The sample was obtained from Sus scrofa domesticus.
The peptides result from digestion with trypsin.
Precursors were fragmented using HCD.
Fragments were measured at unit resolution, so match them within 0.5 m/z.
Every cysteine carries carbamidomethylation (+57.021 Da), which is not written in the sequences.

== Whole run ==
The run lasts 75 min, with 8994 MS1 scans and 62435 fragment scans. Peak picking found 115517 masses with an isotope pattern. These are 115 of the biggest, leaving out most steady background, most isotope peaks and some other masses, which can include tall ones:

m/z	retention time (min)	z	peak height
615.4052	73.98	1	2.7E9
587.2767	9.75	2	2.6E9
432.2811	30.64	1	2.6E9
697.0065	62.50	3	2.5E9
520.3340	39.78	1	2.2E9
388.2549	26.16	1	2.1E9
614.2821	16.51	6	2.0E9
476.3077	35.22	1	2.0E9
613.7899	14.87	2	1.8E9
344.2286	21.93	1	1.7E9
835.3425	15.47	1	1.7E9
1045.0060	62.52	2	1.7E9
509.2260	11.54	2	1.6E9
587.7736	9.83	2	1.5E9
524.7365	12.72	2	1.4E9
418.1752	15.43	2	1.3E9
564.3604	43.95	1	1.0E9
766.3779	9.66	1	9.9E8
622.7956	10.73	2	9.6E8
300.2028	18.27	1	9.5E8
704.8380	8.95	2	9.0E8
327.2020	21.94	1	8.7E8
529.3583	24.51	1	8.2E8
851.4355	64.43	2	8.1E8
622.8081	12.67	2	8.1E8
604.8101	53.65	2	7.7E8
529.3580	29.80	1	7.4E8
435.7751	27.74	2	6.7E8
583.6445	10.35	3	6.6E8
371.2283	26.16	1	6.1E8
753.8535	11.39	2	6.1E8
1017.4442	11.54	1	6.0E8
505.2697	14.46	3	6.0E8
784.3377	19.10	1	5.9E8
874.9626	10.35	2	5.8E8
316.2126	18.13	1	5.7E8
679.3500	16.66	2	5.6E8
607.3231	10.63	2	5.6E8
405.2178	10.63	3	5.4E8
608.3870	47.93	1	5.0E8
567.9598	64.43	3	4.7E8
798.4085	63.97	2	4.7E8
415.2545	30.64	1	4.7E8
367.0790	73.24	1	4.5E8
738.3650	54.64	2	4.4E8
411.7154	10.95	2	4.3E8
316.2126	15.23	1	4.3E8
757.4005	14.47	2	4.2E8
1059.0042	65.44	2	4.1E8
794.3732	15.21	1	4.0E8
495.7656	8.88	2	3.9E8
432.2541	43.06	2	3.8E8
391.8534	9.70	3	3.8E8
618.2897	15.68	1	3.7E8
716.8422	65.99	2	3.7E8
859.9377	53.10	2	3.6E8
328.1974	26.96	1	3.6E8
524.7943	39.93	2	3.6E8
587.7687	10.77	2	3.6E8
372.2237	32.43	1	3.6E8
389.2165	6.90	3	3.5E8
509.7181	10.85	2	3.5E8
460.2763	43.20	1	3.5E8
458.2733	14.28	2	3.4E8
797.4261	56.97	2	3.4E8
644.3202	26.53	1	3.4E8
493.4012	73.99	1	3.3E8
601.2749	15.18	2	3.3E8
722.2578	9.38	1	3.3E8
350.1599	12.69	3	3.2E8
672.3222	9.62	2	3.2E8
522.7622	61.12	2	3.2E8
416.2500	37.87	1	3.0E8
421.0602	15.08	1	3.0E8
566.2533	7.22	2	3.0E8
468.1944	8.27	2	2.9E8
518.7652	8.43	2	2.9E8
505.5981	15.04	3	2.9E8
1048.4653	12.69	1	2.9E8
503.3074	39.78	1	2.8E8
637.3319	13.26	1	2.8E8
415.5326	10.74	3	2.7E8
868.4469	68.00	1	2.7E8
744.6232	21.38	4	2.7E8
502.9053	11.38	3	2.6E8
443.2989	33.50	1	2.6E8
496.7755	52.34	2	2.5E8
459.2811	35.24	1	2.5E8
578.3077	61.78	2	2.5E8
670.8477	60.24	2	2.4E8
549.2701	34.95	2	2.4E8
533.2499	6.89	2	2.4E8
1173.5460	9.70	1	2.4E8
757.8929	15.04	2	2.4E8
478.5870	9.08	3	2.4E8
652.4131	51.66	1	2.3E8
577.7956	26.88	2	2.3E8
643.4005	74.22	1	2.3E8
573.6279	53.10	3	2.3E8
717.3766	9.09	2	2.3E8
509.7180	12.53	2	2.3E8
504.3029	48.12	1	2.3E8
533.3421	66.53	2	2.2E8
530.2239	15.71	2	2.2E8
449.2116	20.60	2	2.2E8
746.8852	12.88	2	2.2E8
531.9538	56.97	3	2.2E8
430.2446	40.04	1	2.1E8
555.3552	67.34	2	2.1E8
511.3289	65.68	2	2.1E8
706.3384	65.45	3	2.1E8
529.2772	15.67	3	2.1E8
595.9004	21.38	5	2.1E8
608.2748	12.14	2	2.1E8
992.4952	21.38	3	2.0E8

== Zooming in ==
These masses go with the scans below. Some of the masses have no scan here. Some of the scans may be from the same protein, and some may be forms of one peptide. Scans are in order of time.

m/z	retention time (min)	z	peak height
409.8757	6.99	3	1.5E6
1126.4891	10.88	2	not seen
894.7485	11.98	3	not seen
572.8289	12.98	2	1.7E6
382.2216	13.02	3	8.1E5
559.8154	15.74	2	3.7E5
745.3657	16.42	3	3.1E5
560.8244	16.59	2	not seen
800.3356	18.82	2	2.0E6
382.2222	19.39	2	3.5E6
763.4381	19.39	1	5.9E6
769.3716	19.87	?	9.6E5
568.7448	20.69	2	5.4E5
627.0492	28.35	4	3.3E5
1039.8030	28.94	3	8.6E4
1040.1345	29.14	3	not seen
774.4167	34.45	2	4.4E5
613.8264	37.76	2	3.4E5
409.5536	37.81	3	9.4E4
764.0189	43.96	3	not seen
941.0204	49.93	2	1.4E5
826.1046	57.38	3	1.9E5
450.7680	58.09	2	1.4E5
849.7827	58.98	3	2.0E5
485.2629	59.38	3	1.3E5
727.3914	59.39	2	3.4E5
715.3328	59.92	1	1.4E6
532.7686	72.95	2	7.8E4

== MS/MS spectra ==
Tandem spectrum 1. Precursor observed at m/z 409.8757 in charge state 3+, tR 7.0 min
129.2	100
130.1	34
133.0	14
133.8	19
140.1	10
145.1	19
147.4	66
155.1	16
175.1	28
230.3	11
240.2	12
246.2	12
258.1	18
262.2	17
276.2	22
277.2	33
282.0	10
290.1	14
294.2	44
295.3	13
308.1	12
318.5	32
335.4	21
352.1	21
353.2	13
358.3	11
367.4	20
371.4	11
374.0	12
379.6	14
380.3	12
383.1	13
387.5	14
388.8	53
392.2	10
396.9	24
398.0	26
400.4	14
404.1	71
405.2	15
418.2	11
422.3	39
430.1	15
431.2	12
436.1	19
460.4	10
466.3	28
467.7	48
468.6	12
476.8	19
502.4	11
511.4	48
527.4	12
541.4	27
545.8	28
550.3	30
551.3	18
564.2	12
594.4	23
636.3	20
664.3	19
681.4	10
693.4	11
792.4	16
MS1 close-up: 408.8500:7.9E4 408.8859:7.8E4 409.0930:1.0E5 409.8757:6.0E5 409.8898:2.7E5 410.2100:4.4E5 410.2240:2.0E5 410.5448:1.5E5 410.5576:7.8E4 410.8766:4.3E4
Identified fragments: {"129.2": "y1-H2O", "147.4": "y1", "276.2": "y2 or b4++", "277.2": "b2-NH3", "294.2": "b2", "318.5": "b7+++", "396.9": "b6++", "404.1": "prec-H2O+++", "418.2": "y3-H2O", "436.1": "y3", "467.7": "y7++", "476.8": "b7++", "541.4": "b8++", "545.8": "y8++", "564.2": "y4", "664.3": "b5", "792.4": "b6"}
Peptide: HRPCLKCEK
How sure: 99%
Also possible: -
Protein: Cysteine-rich protein 1 (CRIP1, A0A1D8BBG5)

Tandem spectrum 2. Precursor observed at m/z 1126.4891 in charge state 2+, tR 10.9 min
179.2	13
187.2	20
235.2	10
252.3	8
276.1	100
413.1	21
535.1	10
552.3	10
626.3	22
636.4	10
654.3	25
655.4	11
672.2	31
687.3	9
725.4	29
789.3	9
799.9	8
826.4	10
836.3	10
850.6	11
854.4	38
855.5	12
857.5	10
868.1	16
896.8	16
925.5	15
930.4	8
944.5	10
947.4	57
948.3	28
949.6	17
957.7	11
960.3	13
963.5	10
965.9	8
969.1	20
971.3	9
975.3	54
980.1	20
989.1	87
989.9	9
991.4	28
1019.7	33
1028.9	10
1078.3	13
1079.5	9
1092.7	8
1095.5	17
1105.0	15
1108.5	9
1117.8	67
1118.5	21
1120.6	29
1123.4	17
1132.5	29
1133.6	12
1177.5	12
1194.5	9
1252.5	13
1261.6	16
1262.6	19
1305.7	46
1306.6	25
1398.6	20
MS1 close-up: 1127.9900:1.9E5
Identified fragments: {"179.2": "y1", "187.2": "a2", "276.1": "y2", "413.1": "y3", "626.3": "a7", "636.4": "b7-H2O", "654.3": "b7", "655.4": "b7 isotope", "687.3": "y5", "725.4": "b8", "799.9": "y13++", "826.4": "a9", "854.4": "b9", "855.5": "b9 isotope", "896.8": "y15++", "925.5": "y16++", "930.4": "y7-NH3", "947.4": "y7", "948.3": "y7 isotope", "963.5": "a10", "969.1": "y17++", "989.1": "b18++", "991.4": "b10", "1019.7": "y18++", "1117.8": "prec-H2O++", "1120.6": "b11", "1132.5": "y9", "1133.6": "y9 isotope", "1177.5": "b12", "1261.6": "y10", "1305.7": "b13", "1306.6": "b13 isotope", "1398.6": "y11"}
Peptide: TLTSGGHAEHEGKPYCNHPC
How sure: 99%
Also possible: -
Protein: Cysteine-rich protein 1 (CRIP1, A0A1D8BBG5)

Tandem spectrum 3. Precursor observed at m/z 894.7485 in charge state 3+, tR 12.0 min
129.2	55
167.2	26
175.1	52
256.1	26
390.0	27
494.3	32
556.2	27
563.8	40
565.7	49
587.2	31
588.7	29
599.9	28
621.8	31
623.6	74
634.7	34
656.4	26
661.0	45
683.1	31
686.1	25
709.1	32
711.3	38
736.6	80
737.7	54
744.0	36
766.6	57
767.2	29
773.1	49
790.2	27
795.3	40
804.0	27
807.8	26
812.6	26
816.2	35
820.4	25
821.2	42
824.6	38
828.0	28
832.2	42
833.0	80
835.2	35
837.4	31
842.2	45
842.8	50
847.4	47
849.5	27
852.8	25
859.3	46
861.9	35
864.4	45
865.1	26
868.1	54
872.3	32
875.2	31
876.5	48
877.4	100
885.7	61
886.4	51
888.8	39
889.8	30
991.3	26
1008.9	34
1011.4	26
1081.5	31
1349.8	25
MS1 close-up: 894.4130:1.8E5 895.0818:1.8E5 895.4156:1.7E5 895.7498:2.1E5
Identified fragments: {"175.1": "y1", "256.1": "b2-H2O", "656.4": "y15+++", "767.2": "b12-H2O++", "877.4": "b14++", "888.8": "prec-H2O+++"}
Peptide: WSPRTSFYQERLDSCDFYPAR at M+1
How sure: 40%
Also possible: -
Protein: GRB2 associated binding protein 1 (GAB1, A0A4X1VHF6), if the peptide is right

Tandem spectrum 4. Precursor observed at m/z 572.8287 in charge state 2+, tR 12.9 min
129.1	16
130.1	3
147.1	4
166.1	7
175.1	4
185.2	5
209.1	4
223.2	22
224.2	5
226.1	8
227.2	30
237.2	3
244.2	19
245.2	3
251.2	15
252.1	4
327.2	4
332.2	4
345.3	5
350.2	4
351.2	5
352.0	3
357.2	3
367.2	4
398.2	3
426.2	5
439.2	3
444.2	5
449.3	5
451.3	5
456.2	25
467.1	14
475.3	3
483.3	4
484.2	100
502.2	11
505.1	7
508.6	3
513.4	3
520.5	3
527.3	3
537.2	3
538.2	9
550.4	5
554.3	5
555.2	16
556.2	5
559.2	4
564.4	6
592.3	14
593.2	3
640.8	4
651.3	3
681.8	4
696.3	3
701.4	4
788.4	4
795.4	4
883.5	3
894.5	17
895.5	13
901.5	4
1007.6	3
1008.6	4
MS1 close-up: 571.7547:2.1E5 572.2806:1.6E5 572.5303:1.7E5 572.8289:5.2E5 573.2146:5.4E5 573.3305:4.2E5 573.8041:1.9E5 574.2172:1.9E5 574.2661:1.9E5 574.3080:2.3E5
Identified fragments: {"129.1": "y1-H2O", "147.1": "y1", "223.2": "a2", "226.1": "y2-H2O", "227.2": "y2-NH3", "244.2": "y2", "251.2": "b2", "327.2": "y3-H2O", "332.2": "b3-H2O", "345.3": "y3", "350.2": "b3", "426.2": "y4-H2O", "444.2": "y4", "449.3": "b4", "559.2": "y5", "696.3": "y6", "701.4": "b6", "795.4": "y7", "883.5": "b8-H2O", "894.5": "y8", "901.5": "b8", "1007.6": "y9"}
Peptide: HIVVHDVTPK
How sure: 99%
Also possible: -
Protein: Disintegrin and metalloproteinase domain-containing protein 20-like (LOC100525589, A0A8D0UCH4)

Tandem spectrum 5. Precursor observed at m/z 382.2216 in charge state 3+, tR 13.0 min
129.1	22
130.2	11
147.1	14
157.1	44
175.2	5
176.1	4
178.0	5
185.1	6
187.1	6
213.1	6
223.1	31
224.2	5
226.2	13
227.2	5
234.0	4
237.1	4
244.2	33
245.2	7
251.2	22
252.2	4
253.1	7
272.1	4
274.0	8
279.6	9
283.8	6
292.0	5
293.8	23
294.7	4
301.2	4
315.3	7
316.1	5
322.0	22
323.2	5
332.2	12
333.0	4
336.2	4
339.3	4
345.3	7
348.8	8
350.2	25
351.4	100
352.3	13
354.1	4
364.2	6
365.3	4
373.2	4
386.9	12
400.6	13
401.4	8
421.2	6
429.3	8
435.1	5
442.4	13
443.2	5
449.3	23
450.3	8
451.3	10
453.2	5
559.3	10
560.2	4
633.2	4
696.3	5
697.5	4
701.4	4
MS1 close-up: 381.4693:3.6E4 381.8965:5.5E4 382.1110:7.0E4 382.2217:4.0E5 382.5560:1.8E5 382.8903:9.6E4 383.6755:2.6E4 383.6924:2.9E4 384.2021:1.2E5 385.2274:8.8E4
The same neutral mass as scan 4, in a different charge state and at about the same time. Recurring here: scan 4's b3, b4, b6, y1, y2, y3, y5 and y6.
Identified fragments: {"129.1": "y1-H2O", "147.1": "y1", "223.1": "a2", "226.2": "y2-H2O", "244.2": "y2", "251.2": "b2", "293.8": "b5++", "332.2": "b3-H2O", "345.3": "y3", "348.8": "y6++", "350.2": "b3", "351.4": "b6++", "400.6": "b7++", "442.4": "b8-H2O++", "449.3": "b4", "450.3": "b4 isotope", "451.3": "b8++", "559.3": "y5", "560.2": "y5 isotope", "696.3": "y6", "701.4": "b6"}
Peptide: HIVVHDVTPK
How sure: 99%
Also possible: -
Protein: Disintegrin and metalloproteinase domain-containing protein 20-like (LOC100525589, A0A8D0UCH4)

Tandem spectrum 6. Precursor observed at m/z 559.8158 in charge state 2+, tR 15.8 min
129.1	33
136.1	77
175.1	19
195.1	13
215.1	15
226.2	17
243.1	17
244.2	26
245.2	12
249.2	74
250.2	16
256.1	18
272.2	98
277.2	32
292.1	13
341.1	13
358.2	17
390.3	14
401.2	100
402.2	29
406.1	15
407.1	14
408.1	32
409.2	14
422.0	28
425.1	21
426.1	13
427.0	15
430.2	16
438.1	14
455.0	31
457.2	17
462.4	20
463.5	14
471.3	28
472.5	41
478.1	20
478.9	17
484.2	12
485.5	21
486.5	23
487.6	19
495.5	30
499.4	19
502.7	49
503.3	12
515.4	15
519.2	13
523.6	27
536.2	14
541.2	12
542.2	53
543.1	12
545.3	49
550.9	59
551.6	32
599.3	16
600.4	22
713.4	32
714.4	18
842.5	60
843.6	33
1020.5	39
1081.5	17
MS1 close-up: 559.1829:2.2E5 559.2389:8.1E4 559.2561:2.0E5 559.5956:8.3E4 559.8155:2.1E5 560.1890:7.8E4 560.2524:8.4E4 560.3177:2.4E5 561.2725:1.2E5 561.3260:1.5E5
Identified fragments: {"129.1": "y1-H2O", "226.2": "y2-H2O", "244.2": "y2", "249.2": "a2", "277.2": "b2", "358.2": "y3", "406.1": "b3", "422.0": "y7++", "519.2": "b4", "550.9": "prec-H2O++", "600.4": "y5", "713.4": "y6", "714.4": "y6 isotope", "842.5": "y7", "843.6": "y7 isotope"}
Peptide: YLEINKNPK
How sure: 99%
Also possible: -
Protein: Unconventional myosin-Ib (MYO1B, A0A8D0SUA8)

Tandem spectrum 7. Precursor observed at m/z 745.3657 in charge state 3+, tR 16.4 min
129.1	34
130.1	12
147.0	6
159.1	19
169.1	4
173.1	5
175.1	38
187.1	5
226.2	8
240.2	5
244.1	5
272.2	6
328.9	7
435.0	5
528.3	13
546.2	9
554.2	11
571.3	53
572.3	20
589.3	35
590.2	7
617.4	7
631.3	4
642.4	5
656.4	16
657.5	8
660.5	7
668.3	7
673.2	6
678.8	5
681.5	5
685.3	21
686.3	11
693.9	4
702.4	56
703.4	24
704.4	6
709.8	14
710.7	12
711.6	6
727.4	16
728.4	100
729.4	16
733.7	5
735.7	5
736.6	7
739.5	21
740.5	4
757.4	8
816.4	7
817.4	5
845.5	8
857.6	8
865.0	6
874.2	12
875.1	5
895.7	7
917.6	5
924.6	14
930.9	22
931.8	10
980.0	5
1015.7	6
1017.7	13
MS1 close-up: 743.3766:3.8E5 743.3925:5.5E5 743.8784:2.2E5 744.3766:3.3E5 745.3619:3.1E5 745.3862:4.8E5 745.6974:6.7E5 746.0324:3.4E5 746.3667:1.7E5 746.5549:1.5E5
Identified fragments: {"129.1": "y1-H2O", "147.0": "y1", "159.1": "immonium W", "173.1": "a2", "328.9": "y6++", "631.3": "b11++", "656.4": "y6", "657.5": "y6 isotope", "702.4": "y19+++", "709.8": "y13++", "757.4": "y7", "874.2": "y16++ or b16++", "924.6": "y17++", "1017.7": "y18++"}
Peptide: EAWTDGRQSTESETPAKNVK
How sure: 90%
Also possible: -
Protein: GRB2 associated binding protein 1 (GAB1, A0A4X1VHF6)

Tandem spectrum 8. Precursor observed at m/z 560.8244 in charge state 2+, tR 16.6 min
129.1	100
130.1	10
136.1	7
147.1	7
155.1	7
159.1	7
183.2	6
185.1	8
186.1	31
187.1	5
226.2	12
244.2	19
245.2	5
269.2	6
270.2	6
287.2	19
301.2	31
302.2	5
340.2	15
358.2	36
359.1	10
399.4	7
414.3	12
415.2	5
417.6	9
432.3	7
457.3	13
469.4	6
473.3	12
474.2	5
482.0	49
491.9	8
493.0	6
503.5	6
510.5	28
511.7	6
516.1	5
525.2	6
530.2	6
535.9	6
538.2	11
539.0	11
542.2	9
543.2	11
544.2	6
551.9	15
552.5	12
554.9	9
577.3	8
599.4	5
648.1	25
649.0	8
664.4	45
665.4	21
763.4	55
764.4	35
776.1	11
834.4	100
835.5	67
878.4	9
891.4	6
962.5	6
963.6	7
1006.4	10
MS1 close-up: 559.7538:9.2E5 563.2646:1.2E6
Identified fragments: {"129.1": "y1-H2O", "136.1": "immonium Y", "147.1": "y1", "159.1": "b2", "226.2": "y2-H2O", "244.2": "y2", "269.2": "b3-H2O", "287.2": "b3", "301.2": "y3", "340.2": "b4-H2O", "358.2": "b4", "359.1": "b4 isotope", "414.3": "y4", "417.6": "y8++", "457.3": "b5", "482.0": "y9++", "510.5": "y10++", "551.9": "prec-H2O++", "577.3": "y5", "664.4": "y6", "665.4": "y6 isotope", "763.4": "y7", "764.4": "y7 isotope", "834.4": "y8", "835.5": "y8 isotope", "962.5": "y9"}
Peptide: TGKAVSYLGPK
How sure: 99%
Also possible: -
Protein: Copper transport protein ATOX1 (ATOX1, A0A8D0IR62)

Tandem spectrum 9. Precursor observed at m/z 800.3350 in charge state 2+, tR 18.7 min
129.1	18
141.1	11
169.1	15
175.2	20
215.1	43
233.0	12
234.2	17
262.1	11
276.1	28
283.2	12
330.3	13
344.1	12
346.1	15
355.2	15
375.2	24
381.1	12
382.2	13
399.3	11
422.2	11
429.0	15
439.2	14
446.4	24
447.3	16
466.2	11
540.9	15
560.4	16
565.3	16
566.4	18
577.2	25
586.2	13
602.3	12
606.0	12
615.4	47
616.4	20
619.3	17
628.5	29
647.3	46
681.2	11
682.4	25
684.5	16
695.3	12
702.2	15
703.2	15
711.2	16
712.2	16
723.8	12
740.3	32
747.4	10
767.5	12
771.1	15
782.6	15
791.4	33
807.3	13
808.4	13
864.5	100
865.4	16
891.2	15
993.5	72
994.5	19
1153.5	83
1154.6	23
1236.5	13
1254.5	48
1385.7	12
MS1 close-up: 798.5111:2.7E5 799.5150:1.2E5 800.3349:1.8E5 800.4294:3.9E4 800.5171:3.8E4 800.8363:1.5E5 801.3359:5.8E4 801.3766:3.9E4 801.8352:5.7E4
Identified fragments: {"175.2": "y1", "215.1": "b2", "276.1": "y2", "346.1": "b3", "375.2": "y3", "446.4": "y4", "560.4": "y5", "577.2": "y10++", "647.3": "y6", "791.4": "prec-H2O++", "807.3": "y7", "864.5": "y8", "865.4": "y8 isotope", "993.5": "y9", "994.5": "y9 isotope", "1153.5": "y10", "1236.5": "y11-H2O", "1254.5": "y11", "1385.7": "y12"}
Peptide: VDMTCEGCSNAVTR
How sure: 99%
Also possible: -
Protein: Copper transport protein ATOX1 (ATOX1, A0A8D0IR62)

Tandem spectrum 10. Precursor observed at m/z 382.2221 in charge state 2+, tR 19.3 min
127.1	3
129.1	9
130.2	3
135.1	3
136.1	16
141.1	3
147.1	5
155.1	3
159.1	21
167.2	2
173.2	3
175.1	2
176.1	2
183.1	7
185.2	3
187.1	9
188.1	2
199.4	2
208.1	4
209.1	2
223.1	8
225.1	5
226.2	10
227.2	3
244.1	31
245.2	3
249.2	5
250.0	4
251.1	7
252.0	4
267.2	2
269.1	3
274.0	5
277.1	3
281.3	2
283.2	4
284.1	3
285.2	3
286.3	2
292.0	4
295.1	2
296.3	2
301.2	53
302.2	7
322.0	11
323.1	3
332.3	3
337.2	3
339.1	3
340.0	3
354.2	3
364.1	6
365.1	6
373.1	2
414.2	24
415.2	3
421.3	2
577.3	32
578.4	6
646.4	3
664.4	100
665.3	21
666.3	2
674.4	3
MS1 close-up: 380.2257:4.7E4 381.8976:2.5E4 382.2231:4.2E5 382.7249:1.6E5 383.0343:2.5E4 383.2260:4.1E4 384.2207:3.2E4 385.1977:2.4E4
Relative to scan 8, the neutral mass is about 357.20 Da lighter. Shared peaks include scan 8's y1, y2, y3, y4, y5 and y6.
Identified fragments: {"129.1": "y1-H2O", "136.1": "immonium Y", "147.1": "y1", "159.1": "a2", "187.1": "b2", "226.2": "y2-H2O", "244.1": "y2", "283.2": "y3-H2O", "301.2": "y3", "322.0": "a3", "414.2": "y4", "415.2": "y4 isotope", "577.3": "y5", "578.4": "y5 isotope", "646.4": "y6-H2O", "664.4": "y6", "665.3": "y6 isotope"}
Peptide: VSYLGPK
How sure: 99%
Also possible: -
Protein: Copper transport protein ATOX1 (ATOX1, A0A8D0IR62)

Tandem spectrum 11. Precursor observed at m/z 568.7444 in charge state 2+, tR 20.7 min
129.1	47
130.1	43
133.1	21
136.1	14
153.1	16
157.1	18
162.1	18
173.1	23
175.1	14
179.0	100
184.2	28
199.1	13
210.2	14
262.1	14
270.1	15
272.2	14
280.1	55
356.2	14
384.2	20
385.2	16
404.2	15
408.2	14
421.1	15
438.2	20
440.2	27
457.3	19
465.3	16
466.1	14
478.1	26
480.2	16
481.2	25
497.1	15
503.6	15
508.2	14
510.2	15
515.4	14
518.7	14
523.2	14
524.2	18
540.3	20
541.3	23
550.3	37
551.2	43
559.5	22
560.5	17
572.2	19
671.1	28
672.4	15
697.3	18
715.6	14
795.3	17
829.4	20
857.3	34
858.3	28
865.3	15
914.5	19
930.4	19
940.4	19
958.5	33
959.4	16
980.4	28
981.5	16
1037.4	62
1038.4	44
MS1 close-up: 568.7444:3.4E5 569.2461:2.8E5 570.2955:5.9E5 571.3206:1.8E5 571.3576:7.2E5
Identified fragments: none made
Peptide: unassigned

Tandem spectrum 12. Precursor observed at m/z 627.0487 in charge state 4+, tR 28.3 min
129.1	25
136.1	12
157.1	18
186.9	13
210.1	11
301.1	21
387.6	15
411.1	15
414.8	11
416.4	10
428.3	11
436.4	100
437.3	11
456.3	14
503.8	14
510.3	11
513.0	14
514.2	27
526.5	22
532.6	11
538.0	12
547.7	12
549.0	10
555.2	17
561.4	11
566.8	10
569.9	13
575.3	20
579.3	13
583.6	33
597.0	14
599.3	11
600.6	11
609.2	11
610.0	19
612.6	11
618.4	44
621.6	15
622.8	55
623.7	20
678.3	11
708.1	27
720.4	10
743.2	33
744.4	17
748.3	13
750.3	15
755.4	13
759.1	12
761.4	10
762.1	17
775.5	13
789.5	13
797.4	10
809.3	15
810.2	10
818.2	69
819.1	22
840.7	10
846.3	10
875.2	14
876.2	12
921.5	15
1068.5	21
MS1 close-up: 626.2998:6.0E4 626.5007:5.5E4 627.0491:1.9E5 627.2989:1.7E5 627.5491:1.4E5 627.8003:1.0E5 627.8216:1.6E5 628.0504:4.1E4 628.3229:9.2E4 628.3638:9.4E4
Identified fragments: none made
Peptide: none found

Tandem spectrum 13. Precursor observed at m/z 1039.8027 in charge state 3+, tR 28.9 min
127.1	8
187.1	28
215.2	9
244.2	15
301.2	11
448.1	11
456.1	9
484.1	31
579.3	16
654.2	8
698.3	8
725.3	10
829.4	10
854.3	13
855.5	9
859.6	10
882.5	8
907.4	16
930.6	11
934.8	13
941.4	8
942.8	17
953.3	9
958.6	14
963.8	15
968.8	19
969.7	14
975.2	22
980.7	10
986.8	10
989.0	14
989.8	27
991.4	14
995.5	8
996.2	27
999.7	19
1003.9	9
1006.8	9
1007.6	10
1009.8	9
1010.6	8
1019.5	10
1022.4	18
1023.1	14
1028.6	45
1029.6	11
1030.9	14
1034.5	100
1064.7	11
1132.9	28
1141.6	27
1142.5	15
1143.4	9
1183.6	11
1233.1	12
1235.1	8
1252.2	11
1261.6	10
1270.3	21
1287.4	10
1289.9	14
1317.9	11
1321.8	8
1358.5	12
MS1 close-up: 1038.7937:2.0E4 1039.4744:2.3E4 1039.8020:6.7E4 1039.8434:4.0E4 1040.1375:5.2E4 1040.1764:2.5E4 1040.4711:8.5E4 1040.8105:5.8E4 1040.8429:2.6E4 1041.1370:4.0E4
Compared with scan 2, the neutral mass is about 865.42 Da heavier. Recurring here: that scan's b8, b9 and b18++. Shifted by that mass, divided by the ion's charge: scan 2's y2 to 1141.6 (y10 here), y16++ to 1358.5 (y24++ here).
Identified fragments: {"187.1": "a2", "215.2": "b2", "244.2": "y2", "301.2": "y3", "448.1": "y4", "579.3": "y5", "725.3": "b8", "854.3": "b9", "907.4": "y15++", "989.0": "b18++", "991.4": "b10 or b27+++", "999.7": "y17++", "1028.6": "b19-H2O++", "1132.9": "y19++", "1141.6": "y10", "1142.5": "y10 isotope", "1270.3": "b23++", "1358.5": "y24++"}
Peptide: TLTSGGHAEHEGKPYCNHPCYAAMFGPK
How sure: 90%
Also possible: -
Protein: Cysteine-rich protein 1 (CRIP1, A0A1D8BBG5)

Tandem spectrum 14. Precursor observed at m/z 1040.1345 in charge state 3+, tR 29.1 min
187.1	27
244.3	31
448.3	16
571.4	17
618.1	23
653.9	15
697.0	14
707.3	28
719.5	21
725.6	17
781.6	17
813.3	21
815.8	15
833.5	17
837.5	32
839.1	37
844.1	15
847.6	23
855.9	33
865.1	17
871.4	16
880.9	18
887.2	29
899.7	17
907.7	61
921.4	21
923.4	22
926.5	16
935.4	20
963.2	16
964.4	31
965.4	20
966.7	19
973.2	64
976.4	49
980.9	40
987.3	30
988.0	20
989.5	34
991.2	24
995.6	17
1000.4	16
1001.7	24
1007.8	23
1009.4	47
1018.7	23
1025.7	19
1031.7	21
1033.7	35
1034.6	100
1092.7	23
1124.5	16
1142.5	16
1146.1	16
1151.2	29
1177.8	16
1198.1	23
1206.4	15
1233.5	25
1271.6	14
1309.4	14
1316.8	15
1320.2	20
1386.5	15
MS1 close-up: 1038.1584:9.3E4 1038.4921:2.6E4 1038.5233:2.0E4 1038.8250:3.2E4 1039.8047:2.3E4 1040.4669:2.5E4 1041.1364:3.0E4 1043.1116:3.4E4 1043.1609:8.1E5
Identified fragments: none made
Peptide: no peptide assigned

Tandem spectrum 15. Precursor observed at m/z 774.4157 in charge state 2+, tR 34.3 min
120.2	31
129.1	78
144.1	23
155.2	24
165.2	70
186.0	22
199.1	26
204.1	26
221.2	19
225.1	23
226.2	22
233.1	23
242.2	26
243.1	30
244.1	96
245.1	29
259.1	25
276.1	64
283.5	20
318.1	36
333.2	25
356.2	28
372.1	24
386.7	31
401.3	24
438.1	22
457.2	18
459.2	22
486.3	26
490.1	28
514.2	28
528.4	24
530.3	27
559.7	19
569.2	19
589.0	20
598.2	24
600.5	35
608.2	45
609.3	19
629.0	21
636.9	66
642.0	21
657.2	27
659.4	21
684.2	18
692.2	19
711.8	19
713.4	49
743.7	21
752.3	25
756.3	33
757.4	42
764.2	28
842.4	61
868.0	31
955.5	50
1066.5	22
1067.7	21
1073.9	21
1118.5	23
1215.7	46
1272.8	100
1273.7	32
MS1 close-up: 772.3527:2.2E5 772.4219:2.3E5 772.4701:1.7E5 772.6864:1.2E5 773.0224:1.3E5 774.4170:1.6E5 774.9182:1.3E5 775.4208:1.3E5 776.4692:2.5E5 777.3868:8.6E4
Against scan 6, the neutral mass is about 429.20 Da heavier. The peaks in common include that scan's y2, y5, y6 and y7. Moved by the same mass, divided by the ion's charge: scan 6's y7++ to 636.9 (y11++ here).
Identified fragments: {"129.1": "y1-H2O", "244.1": "y2", "259.1": "b2-NH3", "276.1": "b2", "333.2": "b3", "486.3": "y4", "600.5": "y5", "636.9": "y11++", "713.4": "y6", "842.4": "y7", "955.5": "y8", "1118.5": "y9", "1215.7": "y10", "1272.8": "y11", "1273.7": "y11 isotope"}
Peptide: FQGPYLEINKNPK
How sure: 98%
Also possible: -
Protein: Unconventional myosin-Ib (MYO1B, A0A8D0SUA8)

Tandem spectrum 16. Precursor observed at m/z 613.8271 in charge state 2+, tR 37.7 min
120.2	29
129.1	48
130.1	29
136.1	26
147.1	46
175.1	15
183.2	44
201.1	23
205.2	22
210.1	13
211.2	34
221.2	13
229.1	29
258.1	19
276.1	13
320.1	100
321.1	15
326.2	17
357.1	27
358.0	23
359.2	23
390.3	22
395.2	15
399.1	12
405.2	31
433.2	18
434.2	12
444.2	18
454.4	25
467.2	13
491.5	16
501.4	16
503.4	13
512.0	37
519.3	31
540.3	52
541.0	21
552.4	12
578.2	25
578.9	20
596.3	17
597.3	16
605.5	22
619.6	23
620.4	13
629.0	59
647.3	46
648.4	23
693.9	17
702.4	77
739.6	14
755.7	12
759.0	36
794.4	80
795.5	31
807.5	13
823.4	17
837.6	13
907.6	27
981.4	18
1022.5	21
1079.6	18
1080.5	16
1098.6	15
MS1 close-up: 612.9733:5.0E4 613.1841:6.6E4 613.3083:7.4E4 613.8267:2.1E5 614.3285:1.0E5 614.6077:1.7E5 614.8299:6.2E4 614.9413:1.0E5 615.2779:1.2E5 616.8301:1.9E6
Identified fragments: {"129.1": "y1-H2O", "147.1": "y1", "205.2": "b2", "320.1": "b3", "390.3": "y4", "405.2": "a4", "433.2": "b4", "454.4": "y8++", "512.0": "y9++", "519.3": "y5", "540.3": "y10++", "647.3": "y6", "648.4": "y6 isotope", "794.4": "y7", "795.5": "y7 isotope", "907.6": "y8", "981.4": "b9", "1022.5": "y9", "1079.6": "y10"}
Peptide: FGDIFKEGSVK
How sure: 99%
Also possible: -
Protein: SH3 domain-containing kinase-binding protein 1 (CD2AP, A0A8X9AEN0)

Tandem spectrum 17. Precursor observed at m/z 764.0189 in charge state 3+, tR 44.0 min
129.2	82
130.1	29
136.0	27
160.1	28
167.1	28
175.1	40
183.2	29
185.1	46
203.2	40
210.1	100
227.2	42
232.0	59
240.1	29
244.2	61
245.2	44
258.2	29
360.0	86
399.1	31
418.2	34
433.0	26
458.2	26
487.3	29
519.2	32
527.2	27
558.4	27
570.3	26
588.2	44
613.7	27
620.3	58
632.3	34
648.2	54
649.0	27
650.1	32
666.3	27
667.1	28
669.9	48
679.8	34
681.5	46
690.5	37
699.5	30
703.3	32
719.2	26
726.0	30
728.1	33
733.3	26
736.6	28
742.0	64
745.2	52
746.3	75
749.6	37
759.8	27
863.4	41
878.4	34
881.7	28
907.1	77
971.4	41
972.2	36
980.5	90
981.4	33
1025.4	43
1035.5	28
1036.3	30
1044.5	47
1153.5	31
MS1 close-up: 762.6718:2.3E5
Identified fragments: {"175.1": "y1", "185.1": "b2-H2O", "203.2": "b2", "232.0": "y2", "418.2": "y4", "519.2": "y5", "620.3": "y6", "669.9": "y12++", "863.4": "y15++", "878.4": "y8", "907.1": "y16++", "980.5": "y17++", "1025.4": "y9", "1035.5": "y18-H2O++", "1044.5": "y18++", "1153.5": "y10"}
Peptide: TTQFSCNLGQKFEETTADGR
How sure: 99%
Also possible: -
Protein: Cytosolic fatty-acid binding proteins domain-containing protein (A0A8D0WWD7)

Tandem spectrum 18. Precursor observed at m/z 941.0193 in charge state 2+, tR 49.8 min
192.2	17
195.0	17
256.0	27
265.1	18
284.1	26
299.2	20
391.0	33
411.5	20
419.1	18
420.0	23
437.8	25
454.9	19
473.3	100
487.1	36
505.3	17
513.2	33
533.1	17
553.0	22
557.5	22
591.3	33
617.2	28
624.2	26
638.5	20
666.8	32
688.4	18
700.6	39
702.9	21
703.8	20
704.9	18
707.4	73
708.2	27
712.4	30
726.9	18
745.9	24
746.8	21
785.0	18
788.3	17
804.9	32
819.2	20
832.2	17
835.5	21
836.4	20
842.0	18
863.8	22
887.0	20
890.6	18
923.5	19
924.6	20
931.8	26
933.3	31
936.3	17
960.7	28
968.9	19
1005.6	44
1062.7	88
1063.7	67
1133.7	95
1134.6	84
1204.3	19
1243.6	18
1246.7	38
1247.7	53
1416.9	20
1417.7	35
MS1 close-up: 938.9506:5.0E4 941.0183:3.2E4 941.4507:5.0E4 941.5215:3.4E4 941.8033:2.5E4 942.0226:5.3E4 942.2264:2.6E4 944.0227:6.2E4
Identified fragments: {"284.1": "b3-H2O", "473.3": "y4", "707.4": "y6", "708.2": "y6 isotope", "835.5": "y7", "1005.6": "y9", "1062.7": "y10", "1063.7": "y10 isotope", "1133.7": "y11", "1134.6": "y11 isotope", "1246.7": "y12", "1416.9": "y14"}
Peptide: ISTYGLLAGGIQPHPQTK
How sure: 98%
Also possible: -
Protein: SH3 domain-containing kinase-binding protein 1 (CD2AP, A0A8X9AEN0)

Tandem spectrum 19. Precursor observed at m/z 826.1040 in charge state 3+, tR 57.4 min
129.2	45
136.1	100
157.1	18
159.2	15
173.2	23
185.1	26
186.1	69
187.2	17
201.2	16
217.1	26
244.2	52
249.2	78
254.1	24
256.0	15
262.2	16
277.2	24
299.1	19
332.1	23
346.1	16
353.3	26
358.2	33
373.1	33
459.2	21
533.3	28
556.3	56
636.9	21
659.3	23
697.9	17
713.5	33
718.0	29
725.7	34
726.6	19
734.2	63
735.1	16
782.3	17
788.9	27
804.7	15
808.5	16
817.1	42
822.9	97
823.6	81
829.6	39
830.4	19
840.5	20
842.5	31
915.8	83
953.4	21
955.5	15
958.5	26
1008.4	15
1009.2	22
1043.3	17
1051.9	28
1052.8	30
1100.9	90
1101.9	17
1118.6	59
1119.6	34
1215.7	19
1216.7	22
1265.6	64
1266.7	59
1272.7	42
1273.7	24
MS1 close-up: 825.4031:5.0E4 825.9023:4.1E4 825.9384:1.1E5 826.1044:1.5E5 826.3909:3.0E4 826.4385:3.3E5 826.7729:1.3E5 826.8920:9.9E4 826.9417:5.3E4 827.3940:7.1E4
Relative to scan 15, the neutral mass is about 928.47 Da heavier. Recurring here: scan 15's y2, y6, y7, y8, y9, y10, y11 and y11++.
Identified fragments: {"129.2": "y1-H2O", "136.1": "immonium Y", "244.2": "y2", "249.2": "a2", "277.2": "b2", "358.2": "y3", "636.9": "y11++", "713.5": "y6", "734.2": "y20+++", "822.9": "y14++", "842.5": "y7", "915.8": "y16++", "955.5": "y8", "1008.4": "y18++", "1100.9": "y20++", "1118.6": "y9", "1119.6": "y9 isotope", "1215.7": "y10", "1272.7": "y11", "1273.7": "y11 isotope"}
Peptide: LYPSSVGQPFQGPYLEINKNPK
How sure: 99%
Also possible: -
Protein: Unconventional myosin-Ib (MYO1B, A0A8D0SUA8)

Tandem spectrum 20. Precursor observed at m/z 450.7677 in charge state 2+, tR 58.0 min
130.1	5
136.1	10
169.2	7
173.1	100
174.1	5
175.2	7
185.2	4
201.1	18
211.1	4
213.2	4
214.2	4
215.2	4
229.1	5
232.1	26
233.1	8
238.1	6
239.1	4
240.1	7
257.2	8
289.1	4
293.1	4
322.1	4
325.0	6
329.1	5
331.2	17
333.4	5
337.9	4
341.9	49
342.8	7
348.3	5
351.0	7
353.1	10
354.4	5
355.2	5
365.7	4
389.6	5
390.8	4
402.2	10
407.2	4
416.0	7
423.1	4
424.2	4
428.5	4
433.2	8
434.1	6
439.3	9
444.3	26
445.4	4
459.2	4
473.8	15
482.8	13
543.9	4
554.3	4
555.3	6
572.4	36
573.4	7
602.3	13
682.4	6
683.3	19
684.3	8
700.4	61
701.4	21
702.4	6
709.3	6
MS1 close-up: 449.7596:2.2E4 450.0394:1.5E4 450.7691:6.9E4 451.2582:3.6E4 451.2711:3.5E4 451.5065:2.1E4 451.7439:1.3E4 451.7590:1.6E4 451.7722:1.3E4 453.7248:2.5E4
Identified fragments: {"173.1": "a2", "175.2": "y1", "201.1": "b2", "232.1": "y2", "329.1": "b3", "331.2": "y3", "439.3": "b4-H2O", "444.3": "y4", "445.4": "y4 isotope", "555.3": "y5-NH3", "572.4": "y5", "573.4": "y5 isotope", "683.3": "y6-NH3", "684.3": "y6-NH3 isotope", "700.4": "y6", "701.4": "y6 isotope", "709.3": "b7-NH3"}
Peptide: SIQQLVGR
How sure: 99%
Also possible: -
Protein: Cytosolic fatty-acid binding proteins domain-containing protein (A0A8D0WWD7)

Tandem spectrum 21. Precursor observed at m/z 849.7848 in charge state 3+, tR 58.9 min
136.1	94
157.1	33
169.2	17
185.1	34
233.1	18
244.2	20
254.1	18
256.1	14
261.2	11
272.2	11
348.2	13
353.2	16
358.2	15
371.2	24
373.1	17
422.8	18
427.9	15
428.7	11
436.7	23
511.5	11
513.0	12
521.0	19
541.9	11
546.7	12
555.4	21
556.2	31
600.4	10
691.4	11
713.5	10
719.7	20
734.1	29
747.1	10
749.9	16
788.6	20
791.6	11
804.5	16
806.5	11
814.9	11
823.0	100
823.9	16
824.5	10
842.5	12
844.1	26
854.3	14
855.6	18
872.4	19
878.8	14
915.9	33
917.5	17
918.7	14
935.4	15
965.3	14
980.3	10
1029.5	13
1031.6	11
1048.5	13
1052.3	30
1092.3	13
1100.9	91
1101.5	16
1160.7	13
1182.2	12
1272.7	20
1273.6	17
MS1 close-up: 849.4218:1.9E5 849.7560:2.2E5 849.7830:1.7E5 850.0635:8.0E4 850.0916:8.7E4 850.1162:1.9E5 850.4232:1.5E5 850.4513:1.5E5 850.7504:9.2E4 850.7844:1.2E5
Relative to scan 19, the neutral mass is about 71.04 Da heavier. The peaks in common include that scan's y2, y3, y6, y7, y11, y14++, y16++ and y20++. Shifted by that mass: scan 19's b2 to 348.2 (b3 here).
Identified fragments: {"136.1": "immonium Y", "157.1": "a2", "185.1": "b2", "244.2": "y2", "348.2": "b3", "358.2": "y3", "600.4": "y5", "713.5": "y6", "823.0": "y14++", "824.5": "y7-H2O", "842.5": "y7", "844.1": "prec-H2O+++", "915.9": "y16++", "965.3": "y17++", "1031.6": "b19++", "1052.3": "y19++", "1100.9": "y20++", "1101.5": "y9-NH3", "1182.2": "y21++", "1272.7": "y11", "1273.6": "y11 isotope"}
Peptide: ALYPSSVGQPFQGPYLEINKNPK
How sure: 99%
Also possible: -
Protein: Unconventional myosin-Ib (MYO1B, A0A8D0SUA8)

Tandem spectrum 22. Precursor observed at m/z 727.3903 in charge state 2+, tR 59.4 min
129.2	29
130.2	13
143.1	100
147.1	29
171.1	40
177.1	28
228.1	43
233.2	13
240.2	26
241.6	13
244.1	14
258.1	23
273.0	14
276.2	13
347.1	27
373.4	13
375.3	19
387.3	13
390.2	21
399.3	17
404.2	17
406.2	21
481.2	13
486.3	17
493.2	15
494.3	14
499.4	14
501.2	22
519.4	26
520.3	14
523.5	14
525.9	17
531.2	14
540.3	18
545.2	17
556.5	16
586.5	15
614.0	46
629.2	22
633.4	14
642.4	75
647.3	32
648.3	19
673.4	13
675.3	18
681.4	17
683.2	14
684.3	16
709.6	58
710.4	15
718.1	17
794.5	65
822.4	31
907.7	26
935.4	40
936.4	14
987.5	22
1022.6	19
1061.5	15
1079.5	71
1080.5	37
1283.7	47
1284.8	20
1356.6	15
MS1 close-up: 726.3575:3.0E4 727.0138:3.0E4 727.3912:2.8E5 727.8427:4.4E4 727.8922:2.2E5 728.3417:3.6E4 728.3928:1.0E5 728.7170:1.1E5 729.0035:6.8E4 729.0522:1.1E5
Against scan 16, this peptide measures about 227.13 Da heavier. Recurring here: scan 16's y1, y4, y6, y7, y9, y10 and y10++.
Identified fragments: {"143.1": "a2", "147.1": "y1", "171.1": "b2", "228.1": "b3", "347.1": "a4", "390.2": "y4", "404.2": "a5", "501.2": "y5-H2O", "519.4": "y5 or a6", "540.3": "y10++", "614.0": "y11++", "642.4": "y12++", "647.3": "y6", "794.5": "y7", "935.4": "b9", "936.4": "b9 isotope", "1022.6": "y9", "1061.5": "y10-H2O", "1079.5": "y10", "1080.5": "y10 isotope", "1283.7": "y12", "1284.8": "y12 isotope"}
Peptide: GIGFGDIFKEGSVK
How sure: 99%
Also possible: -
Protein: SH3 domain-containing kinase-binding protein 1 (CD2AP, A0A8X9AEN0)

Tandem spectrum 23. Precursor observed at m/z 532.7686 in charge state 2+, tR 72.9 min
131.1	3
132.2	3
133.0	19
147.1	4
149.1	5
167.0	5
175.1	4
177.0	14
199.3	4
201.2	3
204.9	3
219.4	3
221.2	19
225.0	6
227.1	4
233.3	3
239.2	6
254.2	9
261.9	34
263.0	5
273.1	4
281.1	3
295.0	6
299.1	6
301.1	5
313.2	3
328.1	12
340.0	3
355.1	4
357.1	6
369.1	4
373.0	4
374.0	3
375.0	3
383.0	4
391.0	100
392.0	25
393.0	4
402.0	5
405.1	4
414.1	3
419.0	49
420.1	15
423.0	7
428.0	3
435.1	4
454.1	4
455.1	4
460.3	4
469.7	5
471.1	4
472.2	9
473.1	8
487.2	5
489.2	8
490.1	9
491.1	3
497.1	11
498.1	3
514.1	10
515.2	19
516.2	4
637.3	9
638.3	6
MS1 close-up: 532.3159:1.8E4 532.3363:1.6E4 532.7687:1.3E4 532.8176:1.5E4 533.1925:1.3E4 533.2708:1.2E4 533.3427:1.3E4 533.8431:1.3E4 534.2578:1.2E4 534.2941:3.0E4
Identified fragments: none made
Peptide: not identified

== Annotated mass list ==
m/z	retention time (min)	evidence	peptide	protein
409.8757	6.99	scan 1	HRPCLKCEK	CRIP1
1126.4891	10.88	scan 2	TLTSGGHAEHEGKPYCNHPC	CRIP1
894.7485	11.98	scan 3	WSPRTSFYQERLDSCDFYPAR at M+1 (only a guess)	GAB1, if the peptide is right
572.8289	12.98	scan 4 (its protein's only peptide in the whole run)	HIVVHDVTPK	Disintegrin and metalloproteinase domain-containing protein 20-like (A0A8D0UCH4) (rests on one peptide)
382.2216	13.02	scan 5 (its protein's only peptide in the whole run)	HIVVHDVTPK	Disintegrin and metalloproteinase domain-containing protein 20-like (A0A8D0UCH4) (rests on one peptide)
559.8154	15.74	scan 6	YLEINKNPK	MYO1B
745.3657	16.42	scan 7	EAWTDGRQSTESETPAKNVK	GAB1
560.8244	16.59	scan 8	TGKAVSYLGPK	ATOX1
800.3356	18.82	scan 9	VDMTCEGCSNAVTR	ATOX1
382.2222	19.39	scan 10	VSYLGPK	ATOX1
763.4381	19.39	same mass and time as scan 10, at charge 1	VSYLGPK	ATOX1
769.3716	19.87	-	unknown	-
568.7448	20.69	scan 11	unknown	-
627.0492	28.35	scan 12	unknown	-
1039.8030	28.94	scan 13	TLTSGGHAEHEGKPYCNHPCYAAMFGPK	CRIP1
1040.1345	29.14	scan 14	unknown	-
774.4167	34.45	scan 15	FQGPYLEINKNPK	MYO1B
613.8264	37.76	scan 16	FGDIFKEGSVK	CD2AP
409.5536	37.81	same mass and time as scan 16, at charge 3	FGDIFKEGSVK	CD2AP
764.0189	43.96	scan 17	TTQFSCNLGQKFEETTADGR	Cytosolic fatty-acid binding proteins domain-containing protein (A0A8D0WWD7)
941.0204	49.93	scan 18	ISTYGLLAGGIQPHPQTK	CD2AP
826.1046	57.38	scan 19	LYPSSVGQPFQGPYLEINKNPK	MYO1B
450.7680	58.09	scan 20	SIQQLVGR	Cytosolic fatty-acid binding proteins domain-containing protein (A0A8D0WWD7)
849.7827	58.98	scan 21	ALYPSSVGQPFQGPYLEINKNPK	MYO1B
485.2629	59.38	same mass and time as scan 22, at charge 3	GIGFGDIFKEGSVK	CD2AP
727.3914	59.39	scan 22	GIGFGDIFKEGSVK	CD2AP
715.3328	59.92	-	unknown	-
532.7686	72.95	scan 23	unknown	-

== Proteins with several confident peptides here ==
- Scans 1, 2 and 13: 3 peptides of Cysteine-rich protein 1 (CRIP1, A0A1D8BBG5). These scans cover residues 25-33 and 37-64 of its 77 residues.
- Scans 6, 15, 19 and 21: 4 peptides of Unconventional myosin-Ib (MYO1B, A0A8D0SUA8). These scans cover residues 953-975 of its 1136 residues.
- Scans 8, 9 and 10: 3 peptides of Copper transport protein ATOX1 (ATOX1, A0A8D0IR62). These scans cover residues 47-60 and 97-107 of its 107 residues.
- Scans 16, 18 and 22: 3 peptides of SH3 domain-containing kinase-binding protein 1 (CD2AP, A0A8X9AEN0). These scans cover residues 93-110 and 222-235 of its 649 residues.
- Scans 17 and 20: 2 peptides of Cytosolic fatty-acid binding proteins domain-containing protein (A0A8D0WWD7). These scans cover residues 102-109 and 161-180 of its 235 residues.